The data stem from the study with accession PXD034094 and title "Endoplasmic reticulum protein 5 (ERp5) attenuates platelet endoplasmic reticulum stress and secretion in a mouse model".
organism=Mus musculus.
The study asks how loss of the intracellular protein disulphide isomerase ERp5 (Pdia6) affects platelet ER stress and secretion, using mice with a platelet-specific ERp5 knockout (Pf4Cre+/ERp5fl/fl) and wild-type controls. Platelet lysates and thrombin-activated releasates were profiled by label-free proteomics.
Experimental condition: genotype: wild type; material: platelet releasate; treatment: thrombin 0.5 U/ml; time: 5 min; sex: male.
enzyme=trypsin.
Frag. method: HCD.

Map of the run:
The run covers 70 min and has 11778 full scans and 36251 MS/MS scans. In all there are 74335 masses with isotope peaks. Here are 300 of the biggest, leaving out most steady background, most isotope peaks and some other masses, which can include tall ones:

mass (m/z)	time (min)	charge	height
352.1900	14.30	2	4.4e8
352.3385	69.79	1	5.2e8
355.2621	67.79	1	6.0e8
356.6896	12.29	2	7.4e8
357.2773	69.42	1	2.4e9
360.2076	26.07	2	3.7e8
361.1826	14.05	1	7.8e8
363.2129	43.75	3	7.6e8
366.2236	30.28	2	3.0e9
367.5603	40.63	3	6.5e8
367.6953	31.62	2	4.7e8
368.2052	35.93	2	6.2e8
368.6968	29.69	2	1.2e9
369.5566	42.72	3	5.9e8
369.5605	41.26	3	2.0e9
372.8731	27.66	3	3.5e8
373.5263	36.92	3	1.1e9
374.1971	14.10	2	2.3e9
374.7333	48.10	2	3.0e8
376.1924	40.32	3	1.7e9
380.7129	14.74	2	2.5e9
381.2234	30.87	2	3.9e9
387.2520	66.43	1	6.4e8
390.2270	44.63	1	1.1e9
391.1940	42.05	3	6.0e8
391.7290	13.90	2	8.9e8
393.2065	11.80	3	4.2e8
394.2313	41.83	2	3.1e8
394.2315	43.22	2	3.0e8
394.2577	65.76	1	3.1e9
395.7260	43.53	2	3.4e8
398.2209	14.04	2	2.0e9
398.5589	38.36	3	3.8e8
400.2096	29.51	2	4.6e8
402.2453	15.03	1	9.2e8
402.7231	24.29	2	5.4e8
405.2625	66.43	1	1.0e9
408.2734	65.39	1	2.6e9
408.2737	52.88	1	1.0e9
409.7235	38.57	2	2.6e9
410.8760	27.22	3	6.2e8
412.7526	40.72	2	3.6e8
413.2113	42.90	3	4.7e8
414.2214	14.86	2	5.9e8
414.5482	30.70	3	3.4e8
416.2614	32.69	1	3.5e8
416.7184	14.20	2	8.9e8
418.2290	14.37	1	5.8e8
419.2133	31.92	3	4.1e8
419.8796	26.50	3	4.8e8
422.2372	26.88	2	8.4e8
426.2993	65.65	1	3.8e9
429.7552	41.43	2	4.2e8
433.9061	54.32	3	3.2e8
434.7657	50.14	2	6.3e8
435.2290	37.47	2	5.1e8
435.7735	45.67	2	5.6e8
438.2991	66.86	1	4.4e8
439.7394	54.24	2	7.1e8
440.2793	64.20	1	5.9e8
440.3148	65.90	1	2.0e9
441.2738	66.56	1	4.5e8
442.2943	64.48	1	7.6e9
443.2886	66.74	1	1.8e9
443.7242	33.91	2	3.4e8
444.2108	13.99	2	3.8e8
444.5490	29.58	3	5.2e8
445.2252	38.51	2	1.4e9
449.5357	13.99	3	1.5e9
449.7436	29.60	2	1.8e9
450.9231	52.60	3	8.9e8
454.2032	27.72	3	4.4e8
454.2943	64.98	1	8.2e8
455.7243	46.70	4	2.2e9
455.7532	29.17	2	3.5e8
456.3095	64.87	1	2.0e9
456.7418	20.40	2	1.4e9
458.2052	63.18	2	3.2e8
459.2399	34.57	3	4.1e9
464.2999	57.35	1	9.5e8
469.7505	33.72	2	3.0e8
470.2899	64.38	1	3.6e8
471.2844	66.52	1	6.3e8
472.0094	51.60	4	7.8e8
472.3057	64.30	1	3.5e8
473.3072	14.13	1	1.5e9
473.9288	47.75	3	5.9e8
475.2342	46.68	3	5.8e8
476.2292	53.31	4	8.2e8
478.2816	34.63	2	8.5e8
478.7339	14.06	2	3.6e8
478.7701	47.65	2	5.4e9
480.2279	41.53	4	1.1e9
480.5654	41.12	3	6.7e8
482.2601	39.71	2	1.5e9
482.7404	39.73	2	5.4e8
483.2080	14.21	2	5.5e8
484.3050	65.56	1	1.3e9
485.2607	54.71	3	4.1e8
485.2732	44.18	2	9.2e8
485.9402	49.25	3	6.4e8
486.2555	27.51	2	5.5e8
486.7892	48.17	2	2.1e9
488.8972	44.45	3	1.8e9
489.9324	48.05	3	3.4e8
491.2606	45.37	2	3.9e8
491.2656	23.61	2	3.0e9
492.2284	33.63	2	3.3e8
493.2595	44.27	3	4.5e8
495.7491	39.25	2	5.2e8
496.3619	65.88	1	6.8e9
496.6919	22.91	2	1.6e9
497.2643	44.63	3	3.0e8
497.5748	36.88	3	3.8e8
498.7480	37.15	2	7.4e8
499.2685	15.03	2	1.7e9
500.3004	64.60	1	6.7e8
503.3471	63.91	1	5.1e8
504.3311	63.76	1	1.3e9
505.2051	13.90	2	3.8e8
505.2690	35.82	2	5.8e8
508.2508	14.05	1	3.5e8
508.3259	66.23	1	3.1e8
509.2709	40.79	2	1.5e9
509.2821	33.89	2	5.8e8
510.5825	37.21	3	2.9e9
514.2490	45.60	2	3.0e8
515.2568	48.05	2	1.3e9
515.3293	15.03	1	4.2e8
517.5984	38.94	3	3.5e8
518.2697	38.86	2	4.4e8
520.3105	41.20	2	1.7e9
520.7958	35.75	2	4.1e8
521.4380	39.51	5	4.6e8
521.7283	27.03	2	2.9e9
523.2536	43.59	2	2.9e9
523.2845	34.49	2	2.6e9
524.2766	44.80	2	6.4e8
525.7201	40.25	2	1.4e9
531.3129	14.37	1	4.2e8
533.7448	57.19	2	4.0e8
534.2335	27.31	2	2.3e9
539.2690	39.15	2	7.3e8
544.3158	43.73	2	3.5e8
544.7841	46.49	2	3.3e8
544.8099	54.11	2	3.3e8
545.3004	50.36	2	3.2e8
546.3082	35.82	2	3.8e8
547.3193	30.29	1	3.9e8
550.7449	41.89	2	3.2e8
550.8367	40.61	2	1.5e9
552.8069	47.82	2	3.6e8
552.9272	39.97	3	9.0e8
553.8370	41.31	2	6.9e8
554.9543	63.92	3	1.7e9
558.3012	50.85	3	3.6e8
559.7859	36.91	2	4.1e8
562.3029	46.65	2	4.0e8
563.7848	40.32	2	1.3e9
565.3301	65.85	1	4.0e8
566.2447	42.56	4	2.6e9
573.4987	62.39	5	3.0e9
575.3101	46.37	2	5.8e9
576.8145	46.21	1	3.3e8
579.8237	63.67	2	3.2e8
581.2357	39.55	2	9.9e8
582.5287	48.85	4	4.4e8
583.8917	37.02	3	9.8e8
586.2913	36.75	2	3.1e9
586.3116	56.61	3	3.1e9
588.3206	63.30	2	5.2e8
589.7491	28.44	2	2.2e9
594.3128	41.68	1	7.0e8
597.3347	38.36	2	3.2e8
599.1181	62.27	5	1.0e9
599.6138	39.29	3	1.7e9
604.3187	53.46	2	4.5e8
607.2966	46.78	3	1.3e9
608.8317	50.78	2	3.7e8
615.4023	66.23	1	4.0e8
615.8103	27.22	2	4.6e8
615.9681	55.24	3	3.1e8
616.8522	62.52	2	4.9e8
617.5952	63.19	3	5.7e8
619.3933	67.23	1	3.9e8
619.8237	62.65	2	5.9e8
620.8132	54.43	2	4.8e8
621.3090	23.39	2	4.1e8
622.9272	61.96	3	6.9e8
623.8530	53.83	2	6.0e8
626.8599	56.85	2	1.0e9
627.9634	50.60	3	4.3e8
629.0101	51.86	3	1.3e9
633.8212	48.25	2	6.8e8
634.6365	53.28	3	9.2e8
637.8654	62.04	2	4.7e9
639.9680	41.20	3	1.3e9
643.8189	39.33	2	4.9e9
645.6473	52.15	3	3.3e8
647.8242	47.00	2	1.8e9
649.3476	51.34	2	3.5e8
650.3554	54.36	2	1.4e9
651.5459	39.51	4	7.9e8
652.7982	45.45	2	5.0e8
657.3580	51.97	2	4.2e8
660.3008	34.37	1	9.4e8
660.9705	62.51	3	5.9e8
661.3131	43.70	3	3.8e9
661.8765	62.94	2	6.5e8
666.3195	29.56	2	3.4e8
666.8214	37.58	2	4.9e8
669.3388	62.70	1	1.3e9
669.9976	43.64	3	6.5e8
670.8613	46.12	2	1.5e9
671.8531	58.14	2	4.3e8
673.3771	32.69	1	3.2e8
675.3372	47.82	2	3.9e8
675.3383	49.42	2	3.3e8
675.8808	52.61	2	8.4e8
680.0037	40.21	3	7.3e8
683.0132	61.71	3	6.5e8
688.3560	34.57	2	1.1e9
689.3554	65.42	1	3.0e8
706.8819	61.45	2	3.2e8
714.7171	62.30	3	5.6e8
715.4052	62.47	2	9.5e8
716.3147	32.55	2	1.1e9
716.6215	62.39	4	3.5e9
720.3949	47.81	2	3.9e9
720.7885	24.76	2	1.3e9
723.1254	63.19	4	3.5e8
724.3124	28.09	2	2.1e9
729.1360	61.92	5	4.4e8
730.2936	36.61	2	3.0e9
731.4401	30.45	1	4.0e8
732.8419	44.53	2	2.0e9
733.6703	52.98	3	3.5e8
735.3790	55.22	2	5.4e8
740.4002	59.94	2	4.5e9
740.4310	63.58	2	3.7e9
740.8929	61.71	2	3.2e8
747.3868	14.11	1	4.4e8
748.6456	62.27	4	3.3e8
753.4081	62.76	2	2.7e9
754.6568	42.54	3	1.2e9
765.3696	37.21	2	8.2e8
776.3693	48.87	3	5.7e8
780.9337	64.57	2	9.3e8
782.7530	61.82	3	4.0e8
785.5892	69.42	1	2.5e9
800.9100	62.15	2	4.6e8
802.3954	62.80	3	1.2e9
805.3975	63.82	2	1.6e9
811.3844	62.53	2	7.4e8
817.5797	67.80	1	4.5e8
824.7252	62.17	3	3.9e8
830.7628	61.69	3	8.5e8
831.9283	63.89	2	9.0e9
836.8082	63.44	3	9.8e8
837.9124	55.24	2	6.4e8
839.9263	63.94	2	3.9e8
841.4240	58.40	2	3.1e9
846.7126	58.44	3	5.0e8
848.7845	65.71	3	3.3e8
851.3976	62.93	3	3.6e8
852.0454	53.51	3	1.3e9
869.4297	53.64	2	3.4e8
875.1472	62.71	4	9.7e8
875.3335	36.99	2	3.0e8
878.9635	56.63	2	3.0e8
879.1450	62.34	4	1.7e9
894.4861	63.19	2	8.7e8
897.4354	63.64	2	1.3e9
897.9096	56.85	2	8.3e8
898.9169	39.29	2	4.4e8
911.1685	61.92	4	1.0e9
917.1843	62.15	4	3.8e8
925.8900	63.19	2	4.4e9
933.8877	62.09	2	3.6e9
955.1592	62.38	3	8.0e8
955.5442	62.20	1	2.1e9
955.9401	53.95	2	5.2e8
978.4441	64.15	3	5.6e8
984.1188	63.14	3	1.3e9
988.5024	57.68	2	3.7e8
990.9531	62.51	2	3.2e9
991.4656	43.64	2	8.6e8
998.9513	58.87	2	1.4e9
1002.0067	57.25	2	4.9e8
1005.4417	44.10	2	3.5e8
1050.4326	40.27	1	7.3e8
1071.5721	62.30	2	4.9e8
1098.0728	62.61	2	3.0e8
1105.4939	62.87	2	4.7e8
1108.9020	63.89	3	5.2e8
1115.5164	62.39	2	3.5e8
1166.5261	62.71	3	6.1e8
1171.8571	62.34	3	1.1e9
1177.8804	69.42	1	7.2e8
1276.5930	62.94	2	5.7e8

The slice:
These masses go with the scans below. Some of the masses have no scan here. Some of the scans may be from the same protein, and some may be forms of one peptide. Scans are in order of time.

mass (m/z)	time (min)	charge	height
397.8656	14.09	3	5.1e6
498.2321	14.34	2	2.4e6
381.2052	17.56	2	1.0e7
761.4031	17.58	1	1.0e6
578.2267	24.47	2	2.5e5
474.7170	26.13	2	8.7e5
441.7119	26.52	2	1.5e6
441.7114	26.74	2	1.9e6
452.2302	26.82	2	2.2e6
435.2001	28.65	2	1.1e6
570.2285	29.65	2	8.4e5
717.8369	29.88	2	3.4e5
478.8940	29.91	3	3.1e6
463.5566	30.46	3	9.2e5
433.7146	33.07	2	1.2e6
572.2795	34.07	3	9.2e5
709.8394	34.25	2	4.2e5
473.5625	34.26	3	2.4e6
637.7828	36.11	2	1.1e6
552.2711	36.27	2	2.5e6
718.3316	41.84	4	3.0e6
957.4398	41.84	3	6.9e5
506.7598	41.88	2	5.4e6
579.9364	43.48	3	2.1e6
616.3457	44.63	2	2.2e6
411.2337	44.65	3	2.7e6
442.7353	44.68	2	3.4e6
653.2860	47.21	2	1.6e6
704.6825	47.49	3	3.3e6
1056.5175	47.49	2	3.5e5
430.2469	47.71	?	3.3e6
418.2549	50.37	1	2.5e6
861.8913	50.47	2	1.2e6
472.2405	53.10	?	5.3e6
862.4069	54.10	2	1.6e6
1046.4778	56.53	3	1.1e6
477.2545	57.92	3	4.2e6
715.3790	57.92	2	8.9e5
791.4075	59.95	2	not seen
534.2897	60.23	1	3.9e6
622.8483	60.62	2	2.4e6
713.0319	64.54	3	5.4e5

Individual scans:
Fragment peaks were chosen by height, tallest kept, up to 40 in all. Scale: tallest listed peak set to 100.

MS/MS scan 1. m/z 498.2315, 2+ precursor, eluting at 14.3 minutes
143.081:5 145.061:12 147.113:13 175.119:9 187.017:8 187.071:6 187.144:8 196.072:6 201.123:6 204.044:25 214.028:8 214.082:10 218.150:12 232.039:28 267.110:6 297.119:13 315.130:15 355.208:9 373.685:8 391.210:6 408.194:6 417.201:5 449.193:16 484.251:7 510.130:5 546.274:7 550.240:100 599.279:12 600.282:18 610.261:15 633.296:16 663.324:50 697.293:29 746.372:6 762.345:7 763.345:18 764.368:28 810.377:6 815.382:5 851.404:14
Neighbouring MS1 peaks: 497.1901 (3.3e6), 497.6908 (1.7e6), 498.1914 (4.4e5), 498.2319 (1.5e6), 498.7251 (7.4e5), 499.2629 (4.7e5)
Peaks accounted for:
  550.240 y4
  663.324 y5
  764.368 y6
  449.193 y3
  315.130 b4-H2O
  851.404 y7
  145.061 b2
  214.082 b3-H2O
  175.119 y1
  373.685 y6-H2O 2+
  267.110 y4-NH3 2+
  417.201 y7-H2O 2+
Top hit: GSSTITC[Carbamidomethyl]NR (confidence 0.99)

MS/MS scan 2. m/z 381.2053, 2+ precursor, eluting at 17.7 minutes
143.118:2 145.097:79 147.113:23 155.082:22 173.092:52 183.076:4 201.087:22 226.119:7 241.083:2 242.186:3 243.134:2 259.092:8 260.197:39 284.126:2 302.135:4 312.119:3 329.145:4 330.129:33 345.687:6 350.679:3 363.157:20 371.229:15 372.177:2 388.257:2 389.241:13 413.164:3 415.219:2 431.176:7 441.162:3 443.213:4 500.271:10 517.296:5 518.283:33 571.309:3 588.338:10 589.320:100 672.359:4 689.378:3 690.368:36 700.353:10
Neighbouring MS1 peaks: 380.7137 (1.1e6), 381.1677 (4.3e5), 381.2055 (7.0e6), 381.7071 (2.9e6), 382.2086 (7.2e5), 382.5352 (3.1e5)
Peaks accounted for:
  589.320 y5
  145.097 a2
  173.092 b2
  260.197 y2
  690.368 y6
  330.129 internal-AEE
  518.283 y4
  147.113 y1
  155.082 b2-H2O
  201.087 internal-AE
  371.229 y3-H2O
  389.241 y3
  500.271 y4-H2O
  259.092 internal-EE
  431.176 internal-TAEE
  226.119 b3-H2O
  345.687 y6 2+
  183.076 internal-AE-H2O
  443.213 internal-AEEL
  302.135 internal-TAE
  672.359 y6-H2O
  242.186 y2-H2O
  312.119 internal-AEE-H2O
  571.309 y5-H2O
  241.083 internal-EE-H2O
  284.126 internal-TAE-H2O
  243.134 internal-EL
  372.177 internal-EEL
Top hit: ATAEELK (confidence 0.99)

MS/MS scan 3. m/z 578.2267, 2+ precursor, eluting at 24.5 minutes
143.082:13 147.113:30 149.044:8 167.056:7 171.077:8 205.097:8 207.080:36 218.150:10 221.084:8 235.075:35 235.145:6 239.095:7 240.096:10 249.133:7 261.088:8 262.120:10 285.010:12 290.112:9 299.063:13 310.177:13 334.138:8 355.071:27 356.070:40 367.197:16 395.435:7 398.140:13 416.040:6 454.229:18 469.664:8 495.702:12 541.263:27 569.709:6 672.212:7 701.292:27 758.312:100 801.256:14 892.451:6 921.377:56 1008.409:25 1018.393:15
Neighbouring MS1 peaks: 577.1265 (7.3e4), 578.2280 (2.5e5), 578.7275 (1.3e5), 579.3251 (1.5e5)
Peaks accounted for:
  758.312 y7
  921.377 y8
  207.080 a2
  235.075 b2
  147.113 y1
  701.292 y6
  541.263 y5
  1008.409 y9
  454.229 y4
  367.197 y3
  398.140 b3
  310.177 y2
  495.702 y9-H2O 2+
  171.077 b2-CH4SO
  334.138 b3-CH4SO
  569.709 parent-NH3 2+
Top hit: M[Oxidation]SYGC[Carbamidomethyl]SSGYK (confidence 0.99)

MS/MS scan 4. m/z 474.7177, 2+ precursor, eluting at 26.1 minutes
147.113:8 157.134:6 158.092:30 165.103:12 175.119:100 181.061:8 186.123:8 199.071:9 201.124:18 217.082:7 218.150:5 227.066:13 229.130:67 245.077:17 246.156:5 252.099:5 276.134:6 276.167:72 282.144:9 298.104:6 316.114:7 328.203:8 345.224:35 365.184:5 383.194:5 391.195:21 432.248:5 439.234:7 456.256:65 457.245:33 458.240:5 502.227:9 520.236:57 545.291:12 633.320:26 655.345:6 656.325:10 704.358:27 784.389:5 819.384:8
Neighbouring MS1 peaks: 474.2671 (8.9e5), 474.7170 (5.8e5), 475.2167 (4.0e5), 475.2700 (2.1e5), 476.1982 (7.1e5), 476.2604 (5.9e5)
Peaks accounted for:
  175.119 y1
  276.167 y2
  520.236 y4
  158.092 y1-NH3
  704.358 y6
  633.320 y5
  391.195 y3
  245.077 b2
  227.066 b2-H2O
  502.227 y4-H2O
  819.384 y7
  217.082 a2
  316.114 b3
  298.104 b3-H2O
Top hit: EDALEDTR (confidence 0.99)

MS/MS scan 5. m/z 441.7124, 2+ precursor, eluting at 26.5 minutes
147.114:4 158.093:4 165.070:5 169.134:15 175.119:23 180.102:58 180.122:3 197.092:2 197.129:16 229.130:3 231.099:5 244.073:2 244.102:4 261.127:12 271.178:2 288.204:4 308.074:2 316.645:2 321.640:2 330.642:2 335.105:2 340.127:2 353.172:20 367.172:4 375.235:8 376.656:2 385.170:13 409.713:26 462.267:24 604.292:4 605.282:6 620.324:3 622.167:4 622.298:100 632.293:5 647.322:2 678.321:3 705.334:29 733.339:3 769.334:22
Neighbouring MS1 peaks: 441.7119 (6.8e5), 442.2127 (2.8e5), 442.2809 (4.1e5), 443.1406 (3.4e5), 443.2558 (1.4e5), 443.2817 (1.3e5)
Peaks accounted for:
  622.298 y5
  705.334 y6-CH4SO
  409.713 parent-CH4SO 2+
  462.267 y4
  175.119 y1
  769.334 y6
  353.172 y6-CH4SO 2+
  197.129 b2-CH4SO
  385.170 y6 2+
  261.127 b2
  375.235 y3
  604.292 y5-H2O
  158.093 y1-NH3
  288.204 y2
  376.656 y6-NH3 2+
  308.074 internal-M[Oxidation]C[Carbamidomethyl]
  335.105 internal-C[Carbamidomethyl]SS
  271.178 y2-NH3
Top hit: LM[Oxidation]C[Carbamidomethyl]SSLR (confidence 0.99)

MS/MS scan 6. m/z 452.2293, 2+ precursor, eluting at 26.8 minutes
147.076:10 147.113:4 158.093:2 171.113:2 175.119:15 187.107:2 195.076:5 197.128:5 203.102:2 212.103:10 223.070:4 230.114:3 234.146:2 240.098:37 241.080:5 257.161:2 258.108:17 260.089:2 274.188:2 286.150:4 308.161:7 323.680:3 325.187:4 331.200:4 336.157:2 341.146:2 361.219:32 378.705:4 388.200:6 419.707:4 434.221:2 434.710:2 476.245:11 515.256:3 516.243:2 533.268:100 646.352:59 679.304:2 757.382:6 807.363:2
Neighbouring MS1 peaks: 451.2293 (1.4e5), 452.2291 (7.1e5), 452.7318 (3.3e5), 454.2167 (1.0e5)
Peaks accounted for:
  533.268 y5
  646.352 y6
  240.098 b2-H2O
  361.219 y3
  258.108 b2
  175.119 y1
  476.245 y4
  757.382 y7-NH3
  241.080 b2-NH3
  378.705 y7-H2O 2+
  230.114 a2
  515.256 y5-H2O
  323.680 y6 2+
  274.188 y2
  516.243 y5-NH3
  260.089 internal-GDS
  158.093 y1-NH3
  187.107 internal-SV
  257.161 y2-NH3
  171.113 internal-IG
Top hit: EQIGDSVR (confidence 0.99)

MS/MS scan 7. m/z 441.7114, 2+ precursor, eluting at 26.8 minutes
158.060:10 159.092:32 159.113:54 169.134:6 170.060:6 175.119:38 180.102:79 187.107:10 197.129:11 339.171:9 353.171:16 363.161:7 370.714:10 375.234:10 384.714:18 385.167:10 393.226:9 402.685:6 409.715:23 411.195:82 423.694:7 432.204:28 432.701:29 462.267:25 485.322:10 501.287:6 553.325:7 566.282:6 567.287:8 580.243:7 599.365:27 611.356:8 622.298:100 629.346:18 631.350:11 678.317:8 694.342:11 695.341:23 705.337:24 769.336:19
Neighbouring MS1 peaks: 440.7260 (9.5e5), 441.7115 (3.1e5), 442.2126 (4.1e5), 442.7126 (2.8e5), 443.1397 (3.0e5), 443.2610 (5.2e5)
Same precursor as scan 5 and at about the same time. Shared peaks include scan 5's y1, y3, y4, y5, y6 and y6 2+.
Peaks accounted for:
  622.298 y5
  175.119 y1
  432.701 parent-H2O 2+
  462.267 y4
  705.337 y6-CH4SO
  409.715 parent-CH4SO 2+
  769.336 y6
  353.171 y6-CH4SO 2+
  197.129 b2-CH4SO
  385.167 y6 2+
  375.234 y3
Top hit: LM[Oxidation]C[Carbamidomethyl]SSLR (confidence 0.99)

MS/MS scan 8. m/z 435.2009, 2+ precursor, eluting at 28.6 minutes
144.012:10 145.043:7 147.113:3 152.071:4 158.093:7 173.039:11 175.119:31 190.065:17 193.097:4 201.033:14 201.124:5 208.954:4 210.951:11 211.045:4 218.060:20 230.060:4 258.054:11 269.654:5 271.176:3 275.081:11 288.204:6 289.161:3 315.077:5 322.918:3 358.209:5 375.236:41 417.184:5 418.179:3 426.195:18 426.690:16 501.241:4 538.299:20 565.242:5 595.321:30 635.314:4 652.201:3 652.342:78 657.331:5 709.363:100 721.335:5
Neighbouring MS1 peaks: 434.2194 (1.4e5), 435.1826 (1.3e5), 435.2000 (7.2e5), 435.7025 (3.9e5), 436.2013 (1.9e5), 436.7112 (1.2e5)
Peaks accounted for:
  709.363 y7
  652.342 y6
  375.236 y3
  175.119 y1
  595.321 y5
  538.299 y4
  218.060 b2
  426.195 parent-H2O 2+
  190.065 a2
  426.690 parent-NH3 2+
  275.081 b3
  158.093 y1-NH3
  288.204 y2
  269.654 y4 2+
  358.209 y3-NH3
  201.124 internal-SL
  635.314 y6-NH3
  271.176 y2-NH3
  289.161 y5-H2O 2+
Top hit: C[Carbamidomethyl]GGGYSLR (confidence 0.99)

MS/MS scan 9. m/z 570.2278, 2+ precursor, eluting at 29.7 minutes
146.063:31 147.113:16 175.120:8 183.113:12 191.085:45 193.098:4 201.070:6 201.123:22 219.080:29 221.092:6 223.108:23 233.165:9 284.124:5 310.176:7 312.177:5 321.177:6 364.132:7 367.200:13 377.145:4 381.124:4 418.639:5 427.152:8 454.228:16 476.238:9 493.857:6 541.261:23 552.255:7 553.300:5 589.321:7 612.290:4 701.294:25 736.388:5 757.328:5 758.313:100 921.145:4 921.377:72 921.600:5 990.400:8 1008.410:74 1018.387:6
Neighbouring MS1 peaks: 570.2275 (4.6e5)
Against scan 3, this peptide measures about 16.00 Da lighter. The peaks in common include that scan's y2, y3, y4, y5, y6, y7, y8 and y9. Shifted by that mass: scan 3's b2 to 219.080.
Peaks accounted for:
  758.313 y7
  1008.410 y9
  921.377 y8
  191.085 a2
  219.080 b2
  701.294 y6
  541.261 y5
  147.113 y1
  454.228 y4
  367.200 y3
  990.400 y9-H2O
  310.176 y2
  364.132 b3-H2O
  201.070 b2-H2O
  221.092 internal-YG
  193.098 internal-YG-CO
  381.124 internal-YGC[Carbamidomethyl]
Top hit: MSYGC[Carbamidomethyl]SSGYK (confidence 0.99)

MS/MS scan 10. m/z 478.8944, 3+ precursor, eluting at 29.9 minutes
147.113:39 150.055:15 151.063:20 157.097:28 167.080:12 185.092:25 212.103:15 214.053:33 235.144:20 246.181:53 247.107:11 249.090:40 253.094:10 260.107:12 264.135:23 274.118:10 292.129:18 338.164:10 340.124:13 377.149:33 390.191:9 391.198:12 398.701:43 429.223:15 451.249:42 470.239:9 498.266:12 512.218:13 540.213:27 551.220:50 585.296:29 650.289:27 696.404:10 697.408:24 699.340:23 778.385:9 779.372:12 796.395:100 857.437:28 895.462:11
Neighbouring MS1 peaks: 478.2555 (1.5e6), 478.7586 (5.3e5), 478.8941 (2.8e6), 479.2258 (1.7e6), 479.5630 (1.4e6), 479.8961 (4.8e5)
Peaks accounted for:
  796.395 y7
  246.181 y2
  551.220 internal-PNSHD
  398.701 y7 2+
  249.090 b2
  147.113 y1
  377.149 b3
  585.296 y5
  540.213 b4
  650.289 internal-PNSHDV
  185.092 b2-CH4SO
  699.340 y6
  264.135 internal-QY-CO
  292.129 internal-QY
  212.103 internal-PN
  340.124 internal-SHD
  512.218 a4
  779.372 y7-NH3
  498.266 y4
  391.198 internal-QYV
  895.462 y8
  253.094 internal-HD
  778.385 y7-H2O
  390.191 y7-NH3 2+
Top hit: TM[Oxidation]QYVPNSHDVK (confidence 0.99)

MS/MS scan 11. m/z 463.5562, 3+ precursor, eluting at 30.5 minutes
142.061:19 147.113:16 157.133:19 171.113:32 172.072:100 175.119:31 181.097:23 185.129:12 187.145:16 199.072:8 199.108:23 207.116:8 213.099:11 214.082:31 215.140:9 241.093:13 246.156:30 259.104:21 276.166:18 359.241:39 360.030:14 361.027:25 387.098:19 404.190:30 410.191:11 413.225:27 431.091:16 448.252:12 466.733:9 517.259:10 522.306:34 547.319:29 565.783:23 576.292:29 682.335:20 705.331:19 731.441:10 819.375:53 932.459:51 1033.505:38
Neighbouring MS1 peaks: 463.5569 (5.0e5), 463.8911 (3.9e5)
Peaks accounted for: no assignments
Top hit: unassigned

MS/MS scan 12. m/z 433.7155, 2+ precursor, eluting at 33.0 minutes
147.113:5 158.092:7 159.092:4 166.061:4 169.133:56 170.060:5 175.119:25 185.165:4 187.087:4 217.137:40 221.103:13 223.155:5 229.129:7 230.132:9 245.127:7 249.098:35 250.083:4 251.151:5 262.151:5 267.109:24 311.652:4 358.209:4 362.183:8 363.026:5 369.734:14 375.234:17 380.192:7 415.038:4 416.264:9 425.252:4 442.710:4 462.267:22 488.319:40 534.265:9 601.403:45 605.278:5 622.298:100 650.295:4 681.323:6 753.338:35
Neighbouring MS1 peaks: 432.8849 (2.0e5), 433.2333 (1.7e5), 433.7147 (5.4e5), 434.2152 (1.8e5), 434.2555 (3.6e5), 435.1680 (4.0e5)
Against scan 7, the neutral mass is about 15.99 Da lighter. Recurring here: scan 7's y1, y3, y4 and y5. Shifted by that mass: scan 7's y6 to 753.338.
Peaks accounted for:
  622.298 y5
  217.137 a2
  753.338 y6
  175.119 y1
  462.267 y4
  375.234 y3
  158.092 y1-NH3
  311.652 y5 2+
  358.209 y3-NH3
Top hit: LMC[Carbamidomethyl]SSLR (confidence 0.99)

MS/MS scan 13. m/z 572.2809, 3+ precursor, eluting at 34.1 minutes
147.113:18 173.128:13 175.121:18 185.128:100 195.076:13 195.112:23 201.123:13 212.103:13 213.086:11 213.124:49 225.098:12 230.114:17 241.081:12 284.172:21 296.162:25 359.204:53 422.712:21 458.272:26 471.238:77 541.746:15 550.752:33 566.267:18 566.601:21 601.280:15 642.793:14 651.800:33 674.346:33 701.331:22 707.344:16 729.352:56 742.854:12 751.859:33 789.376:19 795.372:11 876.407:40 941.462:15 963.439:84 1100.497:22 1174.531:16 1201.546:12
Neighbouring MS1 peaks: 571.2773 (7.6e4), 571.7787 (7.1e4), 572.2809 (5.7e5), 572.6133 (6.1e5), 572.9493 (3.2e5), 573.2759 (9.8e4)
Peaks accounted for:
  185.128 a2
  963.439 y9
  359.204 y3
  213.124 b2
  876.407 y8
  651.800 y12 2+
  674.346 y6
  751.859 y14 2+
  550.752 y10 2+
  458.272 y4
  296.162 b3-H2O
  195.112 b2-H2O
  1100.497 y10
  701.331 y13 2+
  566.601 parent-NH3 3+
  789.376 y7
  175.121 y1
  601.280 y11 2+
  541.746 y10-H2O 2+
  642.793 y12-H2O 2+
  173.128 internal-TV-CO
  201.123 internal-TV
  742.854 y14-H2O 2+
  1201.546 y11
  225.098 internal-HS
  795.372 y15 2+
Top hit: [Delta:H(2)C(2)]-VSTVTTHSSDSEVPSR (confidence 0.80)

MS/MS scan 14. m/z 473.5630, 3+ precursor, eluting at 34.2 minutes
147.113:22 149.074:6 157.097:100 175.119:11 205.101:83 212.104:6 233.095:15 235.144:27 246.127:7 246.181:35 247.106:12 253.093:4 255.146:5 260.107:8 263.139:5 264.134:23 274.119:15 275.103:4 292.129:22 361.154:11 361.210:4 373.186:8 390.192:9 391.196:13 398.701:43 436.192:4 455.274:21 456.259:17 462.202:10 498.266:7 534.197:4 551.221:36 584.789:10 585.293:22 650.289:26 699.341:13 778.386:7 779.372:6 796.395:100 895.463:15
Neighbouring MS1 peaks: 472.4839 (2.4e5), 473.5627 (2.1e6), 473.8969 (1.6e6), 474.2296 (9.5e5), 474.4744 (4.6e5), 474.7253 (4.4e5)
Compared with scan 10, this peptide measures about 15.99 Da lighter. Recurring here: scan 10's y1, y2, y4, y5, y6, y7, y7 2+ and y8. Moved by the same mass: scan 10's b2 to 233.095, b3 to 361.154.
Peaks accounted for:
  796.395 y7
  205.101 a2
  398.701 y7 2+
  551.221 internal-PNSHD
  246.181 y2
  235.144 internal-YV-CO
  650.289 internal-PNSHDV
  264.134 internal-QY-CO
  585.293 y5
  147.113 y1
  292.129 internal-QY
  895.463 y8
  233.095 b2
  391.196 internal-QYV
  699.341 y6
  361.154 b3
  584.789 y10-H2O 2+
  260.107 internal-MQ
  498.266 y4
  778.386 y7-H2O
  212.104 internal-PN
  779.372 y7-NH3
  263.139 internal-YV
  253.093 internal-HD
  361.210 y3
  436.192 internal-PNSH
Top hit: TMQYVPNSHDVK (confidence 0.99)

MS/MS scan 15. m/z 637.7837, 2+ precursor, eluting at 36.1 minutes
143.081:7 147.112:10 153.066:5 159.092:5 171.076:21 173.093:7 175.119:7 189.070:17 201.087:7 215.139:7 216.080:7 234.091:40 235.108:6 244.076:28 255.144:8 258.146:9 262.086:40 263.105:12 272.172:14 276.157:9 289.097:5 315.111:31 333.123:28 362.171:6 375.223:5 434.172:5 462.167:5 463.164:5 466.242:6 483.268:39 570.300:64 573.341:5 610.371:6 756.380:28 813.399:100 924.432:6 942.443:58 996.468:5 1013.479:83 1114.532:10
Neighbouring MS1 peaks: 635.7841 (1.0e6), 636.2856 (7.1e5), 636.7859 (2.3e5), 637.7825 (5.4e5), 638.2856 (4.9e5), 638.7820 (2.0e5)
Peaks accounted for:
  813.399 y7
  1013.479 y9
  570.300 y5
  942.443 y8
  262.086 b2
  234.091 a2
  483.268 y4
  315.111 b3-H2O
  333.123 b3
  244.076 b2-H2O
  756.380 y6
  272.172 y2
  1114.532 y10
  255.144 y2-NH3
  173.093 internal-TA
  175.119 y1
  201.087 internal-AE
  924.432 y8-H2O
  466.242 y4-NH3
  462.167 b4
  434.172 a4
  159.092 immonium W
Top hit: C[Carbamidomethyl]TAEGWSPNPR (confidence 0.99)

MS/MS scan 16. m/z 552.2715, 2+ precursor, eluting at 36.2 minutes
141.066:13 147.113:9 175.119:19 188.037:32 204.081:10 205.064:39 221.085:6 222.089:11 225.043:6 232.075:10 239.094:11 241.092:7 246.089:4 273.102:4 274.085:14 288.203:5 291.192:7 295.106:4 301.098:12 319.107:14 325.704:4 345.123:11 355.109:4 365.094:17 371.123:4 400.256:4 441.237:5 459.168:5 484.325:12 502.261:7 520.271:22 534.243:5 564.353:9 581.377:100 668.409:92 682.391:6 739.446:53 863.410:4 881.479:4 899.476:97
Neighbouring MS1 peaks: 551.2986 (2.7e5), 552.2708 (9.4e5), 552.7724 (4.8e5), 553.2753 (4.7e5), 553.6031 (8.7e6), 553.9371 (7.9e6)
Peaks accounted for:
  581.377 y5
  899.476 y8
  668.409 y6
  739.446 y7
  205.064 b2
  520.271 parent-CH4SO 2+
  175.119 y1
  365.094 b3
  319.107 internal-C[Carbamidomethyl]AS
  141.066 b2-CH4SO
  484.325 y4
  301.098 b3-CH4SO
  232.075 internal-C[Carbamidomethyl]A
  204.081 internal-C[Carbamidomethyl]A-CO
  564.353 y5-NH3
  291.192 y5 2+
  459.168 b5-CH4SO
  288.203 y2
  441.237 y8-H2O 2+
  325.704 y6-H2O 2+
Top hit: GM[Oxidation]C[Carbamidomethyl]ASPPVIR (confidence 0.99)

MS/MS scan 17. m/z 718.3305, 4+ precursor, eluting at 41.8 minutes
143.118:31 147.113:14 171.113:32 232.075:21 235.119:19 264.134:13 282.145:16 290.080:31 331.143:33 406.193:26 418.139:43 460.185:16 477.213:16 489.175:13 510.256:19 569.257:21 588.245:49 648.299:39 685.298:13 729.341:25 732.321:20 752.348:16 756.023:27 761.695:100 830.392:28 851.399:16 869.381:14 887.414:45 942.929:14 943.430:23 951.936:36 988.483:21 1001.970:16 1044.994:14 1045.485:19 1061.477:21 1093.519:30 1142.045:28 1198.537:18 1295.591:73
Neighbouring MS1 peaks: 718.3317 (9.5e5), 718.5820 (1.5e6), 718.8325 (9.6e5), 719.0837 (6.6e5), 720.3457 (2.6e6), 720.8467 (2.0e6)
Peaks accounted for:
  761.695 y21 3+
  1295.591 y11
  588.245 b5
  887.414 y16 2+
  418.139 internal-C[Carbamidomethyl]EQ
  648.299 y11 2+
  951.936 y17 2+
  331.143 b3
  171.113 b2
  143.118 a2
  290.080 internal-C[Carbamidomethyl]E
  1093.519 y20 2+
  830.392 y15 2+
  1142.045 y21 2+
  406.193 y4
  729.341 y20 3+
  943.430 y17-NH3 2+
  1061.477 y9
  232.075 internal-AC[Carbamidomethyl]
  569.257 y5
  732.321 y6
  510.256 internal-PPSVE
  235.119 internal-HP
  1198.537 y10
  460.185 b4
  282.145 internal-PPS
  752.348 y13 2+
  942.929 y17-H2O 2+
  147.113 y1
  869.381 b8
  1044.994 y19 2+
  264.134 internal-PPS-H2O
  685.298 b6
  489.175 internal-AC[Carbamidomethyl]EQ
Top hit: VAC[Carbamidomethyl]EQPPSVENGVAHPHSEIYYSGDK (confidence 0.99)

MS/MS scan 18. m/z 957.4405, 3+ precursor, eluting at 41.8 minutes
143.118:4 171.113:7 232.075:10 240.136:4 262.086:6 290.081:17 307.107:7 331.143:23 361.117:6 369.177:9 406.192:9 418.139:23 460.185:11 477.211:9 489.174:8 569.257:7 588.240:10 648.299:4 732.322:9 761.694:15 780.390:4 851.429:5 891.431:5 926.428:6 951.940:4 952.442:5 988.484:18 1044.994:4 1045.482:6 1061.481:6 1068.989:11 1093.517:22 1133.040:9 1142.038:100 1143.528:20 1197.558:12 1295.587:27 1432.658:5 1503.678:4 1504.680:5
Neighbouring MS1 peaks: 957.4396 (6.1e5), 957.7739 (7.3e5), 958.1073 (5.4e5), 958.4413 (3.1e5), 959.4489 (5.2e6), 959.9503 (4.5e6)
The same neutral mass as scan 17, in a different charge state and at about the same time. The peaks in common include that scan's y6, y9, y11, y11 2+, y17 2+, y19 2+, y20 2+ and y21 2+.
Peaks accounted for:
  1142.038 y21 2+
  1295.587 y11
  418.139 internal-C[Carbamidomethyl]EQ
  331.143 b3
  1093.517 y20 2+
  290.081 internal-C[Carbamidomethyl]E
  1197.558 y22-NH3 2+
  460.185 b4
  232.075 internal-AC[Carbamidomethyl]
  588.240 b5
  406.192 y4
  732.322 y6
  1133.040 y21-H2O 2+
  489.174 internal-AC[Carbamidomethyl]EQ
  569.257 y5
  171.113 b2
  1061.481 y9
  262.086 internal-C[Carbamidomethyl]E-CO
  361.117 internal-AC[Carbamidomethyl]E
  952.442 y17 2+ M+1
  1504.680 y13 M+1
  1432.658 y12
  1503.678 y13
  951.940 y17 2+
  1044.994 y19 2+
  648.299 y11 2+
  143.118 a2
Top hit: VAC[Carbamidomethyl]EQPPSVENGVAHPHSEIYYSGDK (confidence 0.99)

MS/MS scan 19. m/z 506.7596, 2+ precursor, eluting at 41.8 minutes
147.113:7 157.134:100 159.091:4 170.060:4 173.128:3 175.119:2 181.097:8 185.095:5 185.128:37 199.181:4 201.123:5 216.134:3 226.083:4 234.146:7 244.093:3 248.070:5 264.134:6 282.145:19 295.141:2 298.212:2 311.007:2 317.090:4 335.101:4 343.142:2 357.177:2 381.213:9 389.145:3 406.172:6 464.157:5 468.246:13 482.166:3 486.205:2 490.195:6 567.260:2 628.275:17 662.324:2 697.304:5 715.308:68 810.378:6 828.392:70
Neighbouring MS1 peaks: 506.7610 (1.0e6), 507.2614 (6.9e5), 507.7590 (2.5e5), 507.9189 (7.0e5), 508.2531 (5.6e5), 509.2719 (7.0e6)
Peaks accounted for:
  157.134 a2
  828.392 y7
  715.308 y6
  185.128 b2
  628.275 y5
  468.246 y4
  381.213 y3
  234.146 y2
  147.113 y1
  810.378 y7-H2O
  697.304 y6-H2O
  201.123 internal-IS
  248.070 internal-SC[Carbamidomethyl]
  317.090 internal-SC[Carbamidomethyl]S-H2O
  335.101 internal-SC[Carbamidomethyl]S
  216.134 y2-H2O
  173.128 internal-IS-CO
  298.212 b3
Top hit: AIISC[Carbamidomethyl]SFSK (confidence 0.99)

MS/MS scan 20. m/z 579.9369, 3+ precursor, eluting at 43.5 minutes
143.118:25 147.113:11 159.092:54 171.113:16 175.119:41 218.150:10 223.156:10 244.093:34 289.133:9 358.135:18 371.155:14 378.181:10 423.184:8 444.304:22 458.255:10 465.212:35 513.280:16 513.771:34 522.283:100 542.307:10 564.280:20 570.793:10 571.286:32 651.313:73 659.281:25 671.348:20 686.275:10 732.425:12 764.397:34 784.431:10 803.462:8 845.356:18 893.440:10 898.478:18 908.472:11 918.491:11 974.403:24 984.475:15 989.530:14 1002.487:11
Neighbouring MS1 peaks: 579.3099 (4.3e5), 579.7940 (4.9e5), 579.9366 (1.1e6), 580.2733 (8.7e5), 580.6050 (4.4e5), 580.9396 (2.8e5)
Peaks accounted for:
  651.313 y6
  159.092 immonium W
  465.212 y4
  764.397 y7
  659.281 b6
  974.403 b8
  564.280 y5
  845.356 b7
  371.155 internal-PSGE
  147.113 y1
  378.181 y3
  218.150 y2
  893.440 y8
  686.275 internal-PSGEWE
  289.133 b2
  423.184 b7 2+
Top hit: C[Carbamidomethyl]KPSGEWEISVSC[Carbamidomethyl]AK (confidence 0.99)

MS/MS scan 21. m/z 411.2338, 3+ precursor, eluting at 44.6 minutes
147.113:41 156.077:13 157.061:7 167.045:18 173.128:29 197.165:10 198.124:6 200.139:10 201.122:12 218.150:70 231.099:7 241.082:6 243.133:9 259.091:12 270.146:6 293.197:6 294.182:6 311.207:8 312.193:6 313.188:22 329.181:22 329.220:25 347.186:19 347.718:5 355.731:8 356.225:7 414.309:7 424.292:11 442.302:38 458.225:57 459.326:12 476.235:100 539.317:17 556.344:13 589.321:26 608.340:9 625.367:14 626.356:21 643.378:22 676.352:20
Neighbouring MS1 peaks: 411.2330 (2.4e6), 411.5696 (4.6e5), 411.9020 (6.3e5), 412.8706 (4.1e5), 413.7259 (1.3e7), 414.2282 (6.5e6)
Peaks accounted for:
  476.235 y4
  218.150 y2
  458.225 y4-H2O
  147.113 y1
  442.302 b4
  589.321 y5
  329.220 b3
  313.188 b6-H2O 2+
  329.181 y3-H2O
  643.378 b6
  626.356 b6-NH3
  676.352 y6
  539.317 b5-NH3
  625.367 b6-H2O
  556.344 b5
  201.122 y2-NH3
  259.091 internal-EE
  424.292 b4-H2O
  200.139 y2-H2O
  243.133 internal-LE
  311.207 b3-H2O
  231.099 internal-EE-CO
  414.309 a4
  241.082 internal-EE-H2O
  198.124 b2-H2O
  312.193 b3-NH3
Top hit: KSLLNSLEEAK (confidence 0.99)

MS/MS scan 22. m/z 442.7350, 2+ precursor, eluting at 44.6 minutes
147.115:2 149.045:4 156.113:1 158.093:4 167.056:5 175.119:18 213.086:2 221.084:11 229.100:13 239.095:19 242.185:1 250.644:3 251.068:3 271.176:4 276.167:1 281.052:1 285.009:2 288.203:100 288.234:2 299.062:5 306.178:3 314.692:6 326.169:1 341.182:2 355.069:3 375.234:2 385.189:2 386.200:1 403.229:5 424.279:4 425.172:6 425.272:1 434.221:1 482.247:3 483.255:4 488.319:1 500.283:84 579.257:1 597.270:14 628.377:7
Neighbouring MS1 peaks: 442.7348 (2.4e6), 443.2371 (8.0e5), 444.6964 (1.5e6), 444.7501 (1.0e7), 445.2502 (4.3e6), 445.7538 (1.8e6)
Peaks accounted for:
  288.203 y2
  500.283 y4
  175.119 y1
  597.270 b5
  229.100 a2
  628.377 y5
  314.692 y5 2+
  403.229 y3
  158.093 y1-NH3
  483.255 y4-NH3
  271.176 y2-NH3
  250.644 y4 2+
  306.178 y5-NH3 2+
  482.247 b4
  213.086 internal-PD
  341.182 internal-KPD
  385.189 b3
  326.169 internal-PDL
  579.257 b5-H2O
  434.221 parent-NH3 2+
  242.185 internal-LK
  386.200 y3-NH3
Top hit: C[Pyro-carbamidomethyl]LKPDLR (confidence 0.75)

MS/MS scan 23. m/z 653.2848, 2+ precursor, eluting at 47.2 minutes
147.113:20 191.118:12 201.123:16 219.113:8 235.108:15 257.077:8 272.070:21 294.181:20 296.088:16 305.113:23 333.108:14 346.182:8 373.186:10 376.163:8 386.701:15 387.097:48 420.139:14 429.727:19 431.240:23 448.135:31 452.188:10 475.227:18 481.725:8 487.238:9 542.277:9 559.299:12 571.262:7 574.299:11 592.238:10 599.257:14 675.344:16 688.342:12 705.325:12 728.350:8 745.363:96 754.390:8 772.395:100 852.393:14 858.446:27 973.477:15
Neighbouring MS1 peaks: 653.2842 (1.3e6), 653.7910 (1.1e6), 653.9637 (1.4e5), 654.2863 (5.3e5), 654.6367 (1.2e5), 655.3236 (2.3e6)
Peaks accounted for:
  772.395 y7
  387.097 b3
  272.070 b2
  475.227 y4
  675.344 y6
  386.701 y7 2+
  574.299 y5
  346.182 y3
  754.390 y7-H2O
Top hit: [Gln->pyro-Glu]-QC[Carbamidomethyl]DFPTVENGR (confidence 0.90)

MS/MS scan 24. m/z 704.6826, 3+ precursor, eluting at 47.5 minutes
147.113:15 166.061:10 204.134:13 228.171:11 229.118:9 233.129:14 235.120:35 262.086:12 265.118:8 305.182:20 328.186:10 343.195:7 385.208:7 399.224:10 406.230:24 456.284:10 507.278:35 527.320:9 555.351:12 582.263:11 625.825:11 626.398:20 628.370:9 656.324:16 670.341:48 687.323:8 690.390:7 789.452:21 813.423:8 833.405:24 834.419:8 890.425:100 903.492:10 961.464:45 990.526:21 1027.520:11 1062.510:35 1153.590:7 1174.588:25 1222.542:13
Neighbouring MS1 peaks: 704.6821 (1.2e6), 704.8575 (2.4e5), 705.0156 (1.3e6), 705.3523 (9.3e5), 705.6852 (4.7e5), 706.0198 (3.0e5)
Peaks accounted for:
  890.425 y8
  670.341 y6
  961.464 y9
  1062.510 y10
  507.278 y5
  406.230 y4
  833.405 y7
  789.452 b7
  305.182 y3
  147.113 y1
  1222.542 y11
  204.134 y2
  555.351 b5
  262.086 internal-TC[Carbamidomethyl]
  228.171 b2
  328.186 internal-DIV
  456.284 b4
  399.224 internal-DIVA
  229.118 internal-DI
  265.118 internal-YT
  343.195 b3
Top hit: VKDIVAYTC[Carbamidomethyl]TAGYYTTTGK (confidence 0.99)

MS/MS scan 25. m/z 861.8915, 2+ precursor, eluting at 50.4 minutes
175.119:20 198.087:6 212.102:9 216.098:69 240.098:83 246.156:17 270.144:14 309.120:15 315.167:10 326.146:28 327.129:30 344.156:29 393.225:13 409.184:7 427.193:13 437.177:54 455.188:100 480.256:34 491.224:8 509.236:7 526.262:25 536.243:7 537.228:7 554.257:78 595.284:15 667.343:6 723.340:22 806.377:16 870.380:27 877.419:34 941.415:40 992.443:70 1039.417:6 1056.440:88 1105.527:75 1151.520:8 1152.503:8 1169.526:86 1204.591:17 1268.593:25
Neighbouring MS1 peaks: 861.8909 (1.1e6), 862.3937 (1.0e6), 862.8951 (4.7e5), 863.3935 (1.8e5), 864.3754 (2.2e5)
Peaks accounted for:
  455.188 b4
  1056.440 y9
  1169.526 y10
  240.098 b2
  554.257 b5
  1105.527 y10-CH4SO
  992.443 y9-CH4SO
  216.098 internal-QS
  437.177 b4-H2O
  941.415 y8
  877.419 y8-CH4SO
  480.256 y4
  327.129 b3
  344.156 internal-QSQ
  326.146 internal-QSQ-H2O
  870.380 y7
  526.262 a5
  1268.593 y11
  723.340 y6
  175.119 y1
  246.156 y2
  1204.591 y11-CH4SO
  806.377 y14 2+
  595.284 y5
  309.120 b3-H2O
  427.193 a4
  393.225 y3
  315.167 internal-SQV
  212.102 a2
  1152.503 y10-NH3
  1151.520 y10-H2O
  536.243 b5-H2O
  537.228 b5-NH3
  198.087 internal-QS-H2O
  1039.417 y9-NH3
  667.343 b6
Top hit: [Gln->pyro-Glu]-QQSQVLDAM[Oxidation]QDSFAR (confidence 0.99)

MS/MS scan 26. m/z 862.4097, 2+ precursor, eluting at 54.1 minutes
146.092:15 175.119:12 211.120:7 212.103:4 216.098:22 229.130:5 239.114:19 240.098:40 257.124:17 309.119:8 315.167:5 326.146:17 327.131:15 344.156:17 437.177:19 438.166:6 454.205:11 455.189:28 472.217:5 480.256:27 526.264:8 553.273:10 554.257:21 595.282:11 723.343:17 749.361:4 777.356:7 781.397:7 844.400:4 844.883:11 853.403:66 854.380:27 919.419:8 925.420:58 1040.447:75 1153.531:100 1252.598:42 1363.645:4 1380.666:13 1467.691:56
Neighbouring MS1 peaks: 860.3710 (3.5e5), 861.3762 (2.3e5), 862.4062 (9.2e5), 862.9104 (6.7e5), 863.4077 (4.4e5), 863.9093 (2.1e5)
Compared with scan 25, the neutral mass is about 1.04 Da heavier. Shared peaks include scan 25's y1, y4, y5 and y6.
Peaks accounted for:
  1153.531 y10
  1040.447 y9
  853.403 parent-H2O 2+
  925.420 y8
  1467.691 y13
  1252.598 y11
  240.098 b2-NH3
  455.189 b4-NH3
  480.256 y4
  854.380 y7
  216.098 internal-QS
  554.257 b5-NH3
  239.114 b2-H2O
  257.124 b2
  344.156 b3
  723.343 y6
  326.146 b3-H2O
  327.131 b3-NH3
  1380.666 y12
  175.119 y1
  454.205 b4-H2O
  595.282 y5
  553.273 b5-H2O
  315.167 internal-SQV
  229.130 a2
  472.217 b4
Top hit: QQSQVLDAMQDSFAR (confidence 0.99)

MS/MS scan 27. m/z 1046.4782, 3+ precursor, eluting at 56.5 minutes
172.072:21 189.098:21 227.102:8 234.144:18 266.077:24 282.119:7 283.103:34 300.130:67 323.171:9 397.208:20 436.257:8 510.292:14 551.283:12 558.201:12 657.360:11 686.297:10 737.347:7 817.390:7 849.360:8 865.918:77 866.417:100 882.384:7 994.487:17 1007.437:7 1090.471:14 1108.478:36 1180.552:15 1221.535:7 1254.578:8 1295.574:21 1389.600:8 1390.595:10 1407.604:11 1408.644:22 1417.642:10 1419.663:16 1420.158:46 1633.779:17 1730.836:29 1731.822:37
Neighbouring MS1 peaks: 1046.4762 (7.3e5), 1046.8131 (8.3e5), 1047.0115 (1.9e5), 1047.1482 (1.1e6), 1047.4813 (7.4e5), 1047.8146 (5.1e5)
Peaks accounted for: no assignments
Top hit: none found

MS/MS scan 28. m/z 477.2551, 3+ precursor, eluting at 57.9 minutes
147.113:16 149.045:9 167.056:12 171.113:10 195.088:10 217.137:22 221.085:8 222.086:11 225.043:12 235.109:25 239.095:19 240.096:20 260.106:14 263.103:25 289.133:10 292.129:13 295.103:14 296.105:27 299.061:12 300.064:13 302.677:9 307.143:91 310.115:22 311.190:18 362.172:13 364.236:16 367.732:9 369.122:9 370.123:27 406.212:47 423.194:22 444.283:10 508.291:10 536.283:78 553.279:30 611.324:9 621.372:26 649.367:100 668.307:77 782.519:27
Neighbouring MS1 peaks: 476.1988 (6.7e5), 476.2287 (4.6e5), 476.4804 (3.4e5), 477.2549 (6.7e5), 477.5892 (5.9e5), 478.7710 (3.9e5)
Peaks accounted for:
  649.367 b6
  307.143 y2
  536.283 b5
  668.307 y5
  406.212 y3
  553.279 y4
  621.372 a6
  235.109 internal-DF-CO
  263.103 internal-DF
  310.115 internal-HGD
  364.236 b3
  147.113 y1
  260.106 internal-VC[Carbamidomethyl]
  362.172 internal-DFV
  289.133 y2-H2O
  508.291 a5
  195.088 internal-HG
Top hit: ILHGDLIDFVC[Carbamidomethyl]K (confidence 0.99)

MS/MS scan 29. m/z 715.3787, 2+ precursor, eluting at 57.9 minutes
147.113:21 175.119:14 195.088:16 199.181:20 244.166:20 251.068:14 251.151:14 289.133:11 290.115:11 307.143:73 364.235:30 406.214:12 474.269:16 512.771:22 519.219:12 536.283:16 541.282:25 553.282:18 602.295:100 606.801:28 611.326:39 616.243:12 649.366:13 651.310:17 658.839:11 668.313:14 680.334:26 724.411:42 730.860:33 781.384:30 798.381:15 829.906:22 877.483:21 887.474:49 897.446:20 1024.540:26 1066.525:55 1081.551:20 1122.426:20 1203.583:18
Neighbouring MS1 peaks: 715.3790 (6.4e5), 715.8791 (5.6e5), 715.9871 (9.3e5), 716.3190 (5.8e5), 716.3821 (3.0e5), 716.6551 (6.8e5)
The same neutral mass as scan 28, at another charge and at about the same time. Recurring here: that scan's b3, b5, b6, y1, y2, y3, y4 and y5.
Peaks accounted for:
  602.295 y10 2+
  307.143 y2
  1066.525 y9
  364.235 b3
  781.384 y6
  1024.540 b9
  512.771 b9 2+
  877.483 b8
  147.113 y1
  199.181 a2
  1203.583 y10
  553.282 y4
  536.283 b5
  195.088 internal-HG
  668.313 y5
  251.151 internal-LH
  649.366 b6
  406.214 y3
  290.115 y2-NH3
  289.133 y2-H2O
  658.839 y11 2+
Top hit: ILHGDLIDFVC[Carbamidomethyl]K (confidence 0.99)

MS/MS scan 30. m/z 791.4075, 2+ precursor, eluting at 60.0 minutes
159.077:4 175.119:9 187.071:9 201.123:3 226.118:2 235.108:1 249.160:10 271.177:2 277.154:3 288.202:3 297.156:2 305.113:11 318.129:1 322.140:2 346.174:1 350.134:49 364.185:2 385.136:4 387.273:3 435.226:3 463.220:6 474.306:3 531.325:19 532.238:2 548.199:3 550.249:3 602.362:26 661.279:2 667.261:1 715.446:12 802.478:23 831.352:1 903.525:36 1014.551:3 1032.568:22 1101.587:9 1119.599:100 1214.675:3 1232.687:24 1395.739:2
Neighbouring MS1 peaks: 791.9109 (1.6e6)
Peaks accounted for:
  1119.599 y11
  350.134 b3
  903.525 y9
  602.362 y6
  1232.687 y12
  802.478 y8
  1032.568 y10
  531.325 y5
  715.446 y7
  249.160 internal-YI-CO
  187.071 b2
  175.119 y1
  1101.587 y11-H2O
  463.220 b4
  159.077 a2
  474.306 y4
  277.154 internal-YI
  387.273 y3
  550.249 b5
  201.123 internal-IS
  288.202 y2
  435.226 a4
  1014.551 y10-H2O
  1214.675 y12-H2O
  661.279 b6-H2O
  1395.739 y13
  364.185 internal-YIS
  322.140 a3
  532.238 b5-H2O
  271.177 y2-NH3
  346.174 internal-YIS-H2O
  318.129 internal-SET
  235.108 internal-AY
Top hit: DAYISETSIAGSVLR (confidence 0.99)

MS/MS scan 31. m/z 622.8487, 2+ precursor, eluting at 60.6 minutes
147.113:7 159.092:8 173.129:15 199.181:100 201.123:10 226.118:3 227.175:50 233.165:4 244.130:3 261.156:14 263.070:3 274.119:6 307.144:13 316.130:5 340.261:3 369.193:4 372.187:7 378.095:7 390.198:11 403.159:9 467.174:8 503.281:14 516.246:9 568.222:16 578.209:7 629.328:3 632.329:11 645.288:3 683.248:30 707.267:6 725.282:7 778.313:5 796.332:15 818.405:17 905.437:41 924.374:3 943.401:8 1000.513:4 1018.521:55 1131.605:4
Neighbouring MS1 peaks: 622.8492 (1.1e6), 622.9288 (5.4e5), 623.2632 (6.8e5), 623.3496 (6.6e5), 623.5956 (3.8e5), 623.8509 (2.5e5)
Peaks accounted for:
  199.181 a2
  1018.521 y8
  227.175 b2
  905.437 y7
  818.405 y6
  261.156 y2
  503.281 y4
  390.198 y3
  632.329 y5
  403.159 internal-SWE
  516.246 internal-LSWE
  159.092 immonium W
  372.187 y3-H2O
  147.113 y1
  274.119 internal-SW
  316.130 internal-WE
  1131.605 y9
  1000.513 y8-H2O
  244.130 y2-NH3
  340.261 b3
Top hit: LILSWELENK (confidence 0.99)
Further peaks fit a co-eluting peptide: TVM[Oxidation]DDFAQFLDTC[Carbamidomethyl]C[Carbamidomethyl]K, 3+, precursor 622.93. Ions: b2 201.123, y2 307.144, y3 467.174, y4 568.222, b5 578.209, y5 683.248, b6 725.282, y6 796.332, b8 924.374, y7 943.401

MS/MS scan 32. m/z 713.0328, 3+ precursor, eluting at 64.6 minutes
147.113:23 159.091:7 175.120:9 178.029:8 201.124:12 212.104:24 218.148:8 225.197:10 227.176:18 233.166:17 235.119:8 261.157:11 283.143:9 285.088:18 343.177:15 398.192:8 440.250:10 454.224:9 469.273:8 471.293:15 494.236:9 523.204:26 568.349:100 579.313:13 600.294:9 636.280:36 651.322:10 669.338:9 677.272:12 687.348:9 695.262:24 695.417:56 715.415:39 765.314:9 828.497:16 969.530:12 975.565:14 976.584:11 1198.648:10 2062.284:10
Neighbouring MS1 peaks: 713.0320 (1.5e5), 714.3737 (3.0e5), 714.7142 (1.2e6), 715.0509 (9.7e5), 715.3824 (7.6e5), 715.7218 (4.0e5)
Peaks accounted for:
  568.349 y5
  715.415 y6
  636.280 b6
  523.204 b5
  212.104 internal-PN
  147.113 y1
  828.497 y7
  471.293 y4
  975.565 y8
  765.314 b7
Top hit: C[Carbamidomethyl]PAPN[Ammonia-loss]LEGGPSVFIFPPNIK (confidence 0.35)

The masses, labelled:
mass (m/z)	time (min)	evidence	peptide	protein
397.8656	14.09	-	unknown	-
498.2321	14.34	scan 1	GSSTITC[Carbamidomethyl]NR	F13b
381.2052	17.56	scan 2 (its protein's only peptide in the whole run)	ATAEELK	Rassf8 (rests on one peptide)
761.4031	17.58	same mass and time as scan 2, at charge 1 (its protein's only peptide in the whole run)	ATAEELK	Rassf8 (rests on one peptide)
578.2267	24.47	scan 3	M[Oxidation]SYGC[Carbamidomethyl]SSGYK	F13b
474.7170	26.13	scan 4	EDALEDTR	Clu
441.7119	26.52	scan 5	LM[Oxidation]C[Carbamidomethyl]SSLR	F13b
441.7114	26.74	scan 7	LM[Oxidation]C[Carbamidomethyl]SSLR	F13b
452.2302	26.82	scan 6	EQIGDSVR	Ifnar2
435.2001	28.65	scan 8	C[Carbamidomethyl]GGGYSLR	F13b
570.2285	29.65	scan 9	MSYGC[Carbamidomethyl]SSGYK	F13b
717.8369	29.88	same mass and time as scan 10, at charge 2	TM[Oxidation]QYVPNSHDVK	C4bpa
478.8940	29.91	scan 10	TM[Oxidation]QYVPNSHDVK	C4bpa
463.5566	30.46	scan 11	unknown	-
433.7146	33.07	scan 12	LMC[Carbamidomethyl]SSLR	F13b
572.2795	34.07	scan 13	[Delta:H(2)C(2)]-VSTVTTHSSDSEVPSR (uncertain)	Clu, if the peptide is right
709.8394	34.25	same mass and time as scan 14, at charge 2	TMQYVPNSHDVK	C4bpa
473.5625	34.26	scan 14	TMQYVPNSHDVK	C4bpa
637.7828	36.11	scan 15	C[Carbamidomethyl]TAEGWSPNPR	F13b
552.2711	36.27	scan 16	GM[Oxidation]C[Carbamidomethyl]ASPPVIR	F13b
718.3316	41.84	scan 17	VAC[Carbamidomethyl]EQPPSVENGVAHPHSEIYYSGDK	F13b
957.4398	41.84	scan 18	VAC[Carbamidomethyl]EQPPSVENGVAHPHSEIYYSGDK	F13b
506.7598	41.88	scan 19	AIISC[Carbamidomethyl]SFSK	C4bpa
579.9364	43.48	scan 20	C[Carbamidomethyl]KPSGEWEISVSC[Carbamidomethyl]AK	C4bpa
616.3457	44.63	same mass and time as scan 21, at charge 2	KSLLNSLEEAK	Clu
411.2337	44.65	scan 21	KSLLNSLEEAK	Clu
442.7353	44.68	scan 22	C[Pyro-carbamidomethyl]LKPDLR (uncertain)	F13b, if the peptide is right
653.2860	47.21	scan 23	[Gln->pyro-Glu]-QC[Carbamidomethyl]DFPTVENGR	F13b
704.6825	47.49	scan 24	VKDIVAYTC[Carbamidomethyl]TAGYYTTTGK	F13b
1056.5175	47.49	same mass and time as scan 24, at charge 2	VKDIVAYTC[Carbamidomethyl]TAGYYTTTGK	F13b
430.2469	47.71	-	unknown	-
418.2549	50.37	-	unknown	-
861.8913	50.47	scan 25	[Gln->pyro-Glu]-QQSQVLDAM[Oxidation]QDSFAR	Clu
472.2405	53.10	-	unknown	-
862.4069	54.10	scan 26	QQSQVLDAMQDSFAR	Clu
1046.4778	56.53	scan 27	unknown	-
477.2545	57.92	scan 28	ILHGDLIDFVC[Carbamidomethyl]K	F13b
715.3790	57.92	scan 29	ILHGDLIDFVC[Carbamidomethyl]K	F13b
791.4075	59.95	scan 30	DAYISETSIAGSVLR	F13b
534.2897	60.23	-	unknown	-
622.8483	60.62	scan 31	LILSWELENK	Ifnar2
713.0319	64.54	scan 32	C[Carbamidomethyl]PAPN[Ammonia-loss]LEGGPSVFIFPPNIK (only a guess)	Ighg, if the peptide is right

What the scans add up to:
- Scans 1, 3, 5, 7, 8, 9, 12, 15, 16, 17, 18, 23, 24, 28, 29 and 30: 11 peptides of Coagulation factor XIII B chain (F13b, Q07968). These scans cover residues 25-35, 77-87, 115-124, 173-191, 212-218, 335-360, 365-381, 477-488, 523-532 and 620-634 of its 669 residues. Scan 22 may belong here too.
- Scans 4, 21, 25 and 26: 3 peptides of Clusterin (Clu, Q06890). These scans cover residues 67-77, 81-88 and 167-181 of its 448 residues. Scan 13 may belong here too.
- Scans 6 and 31: 2 peptides of Interferon alpha/beta receptor 2 (Ifnar2, O35664). These scans cover residues 50-59 and 175-182 of its 513 residues.
- Scans 10, 14, 19 and 20: 3 peptides of C4b-binding protein (C4bpa, P08607). These scans cover residues 103-117, 339-347 and 430-441 of its 469 residues.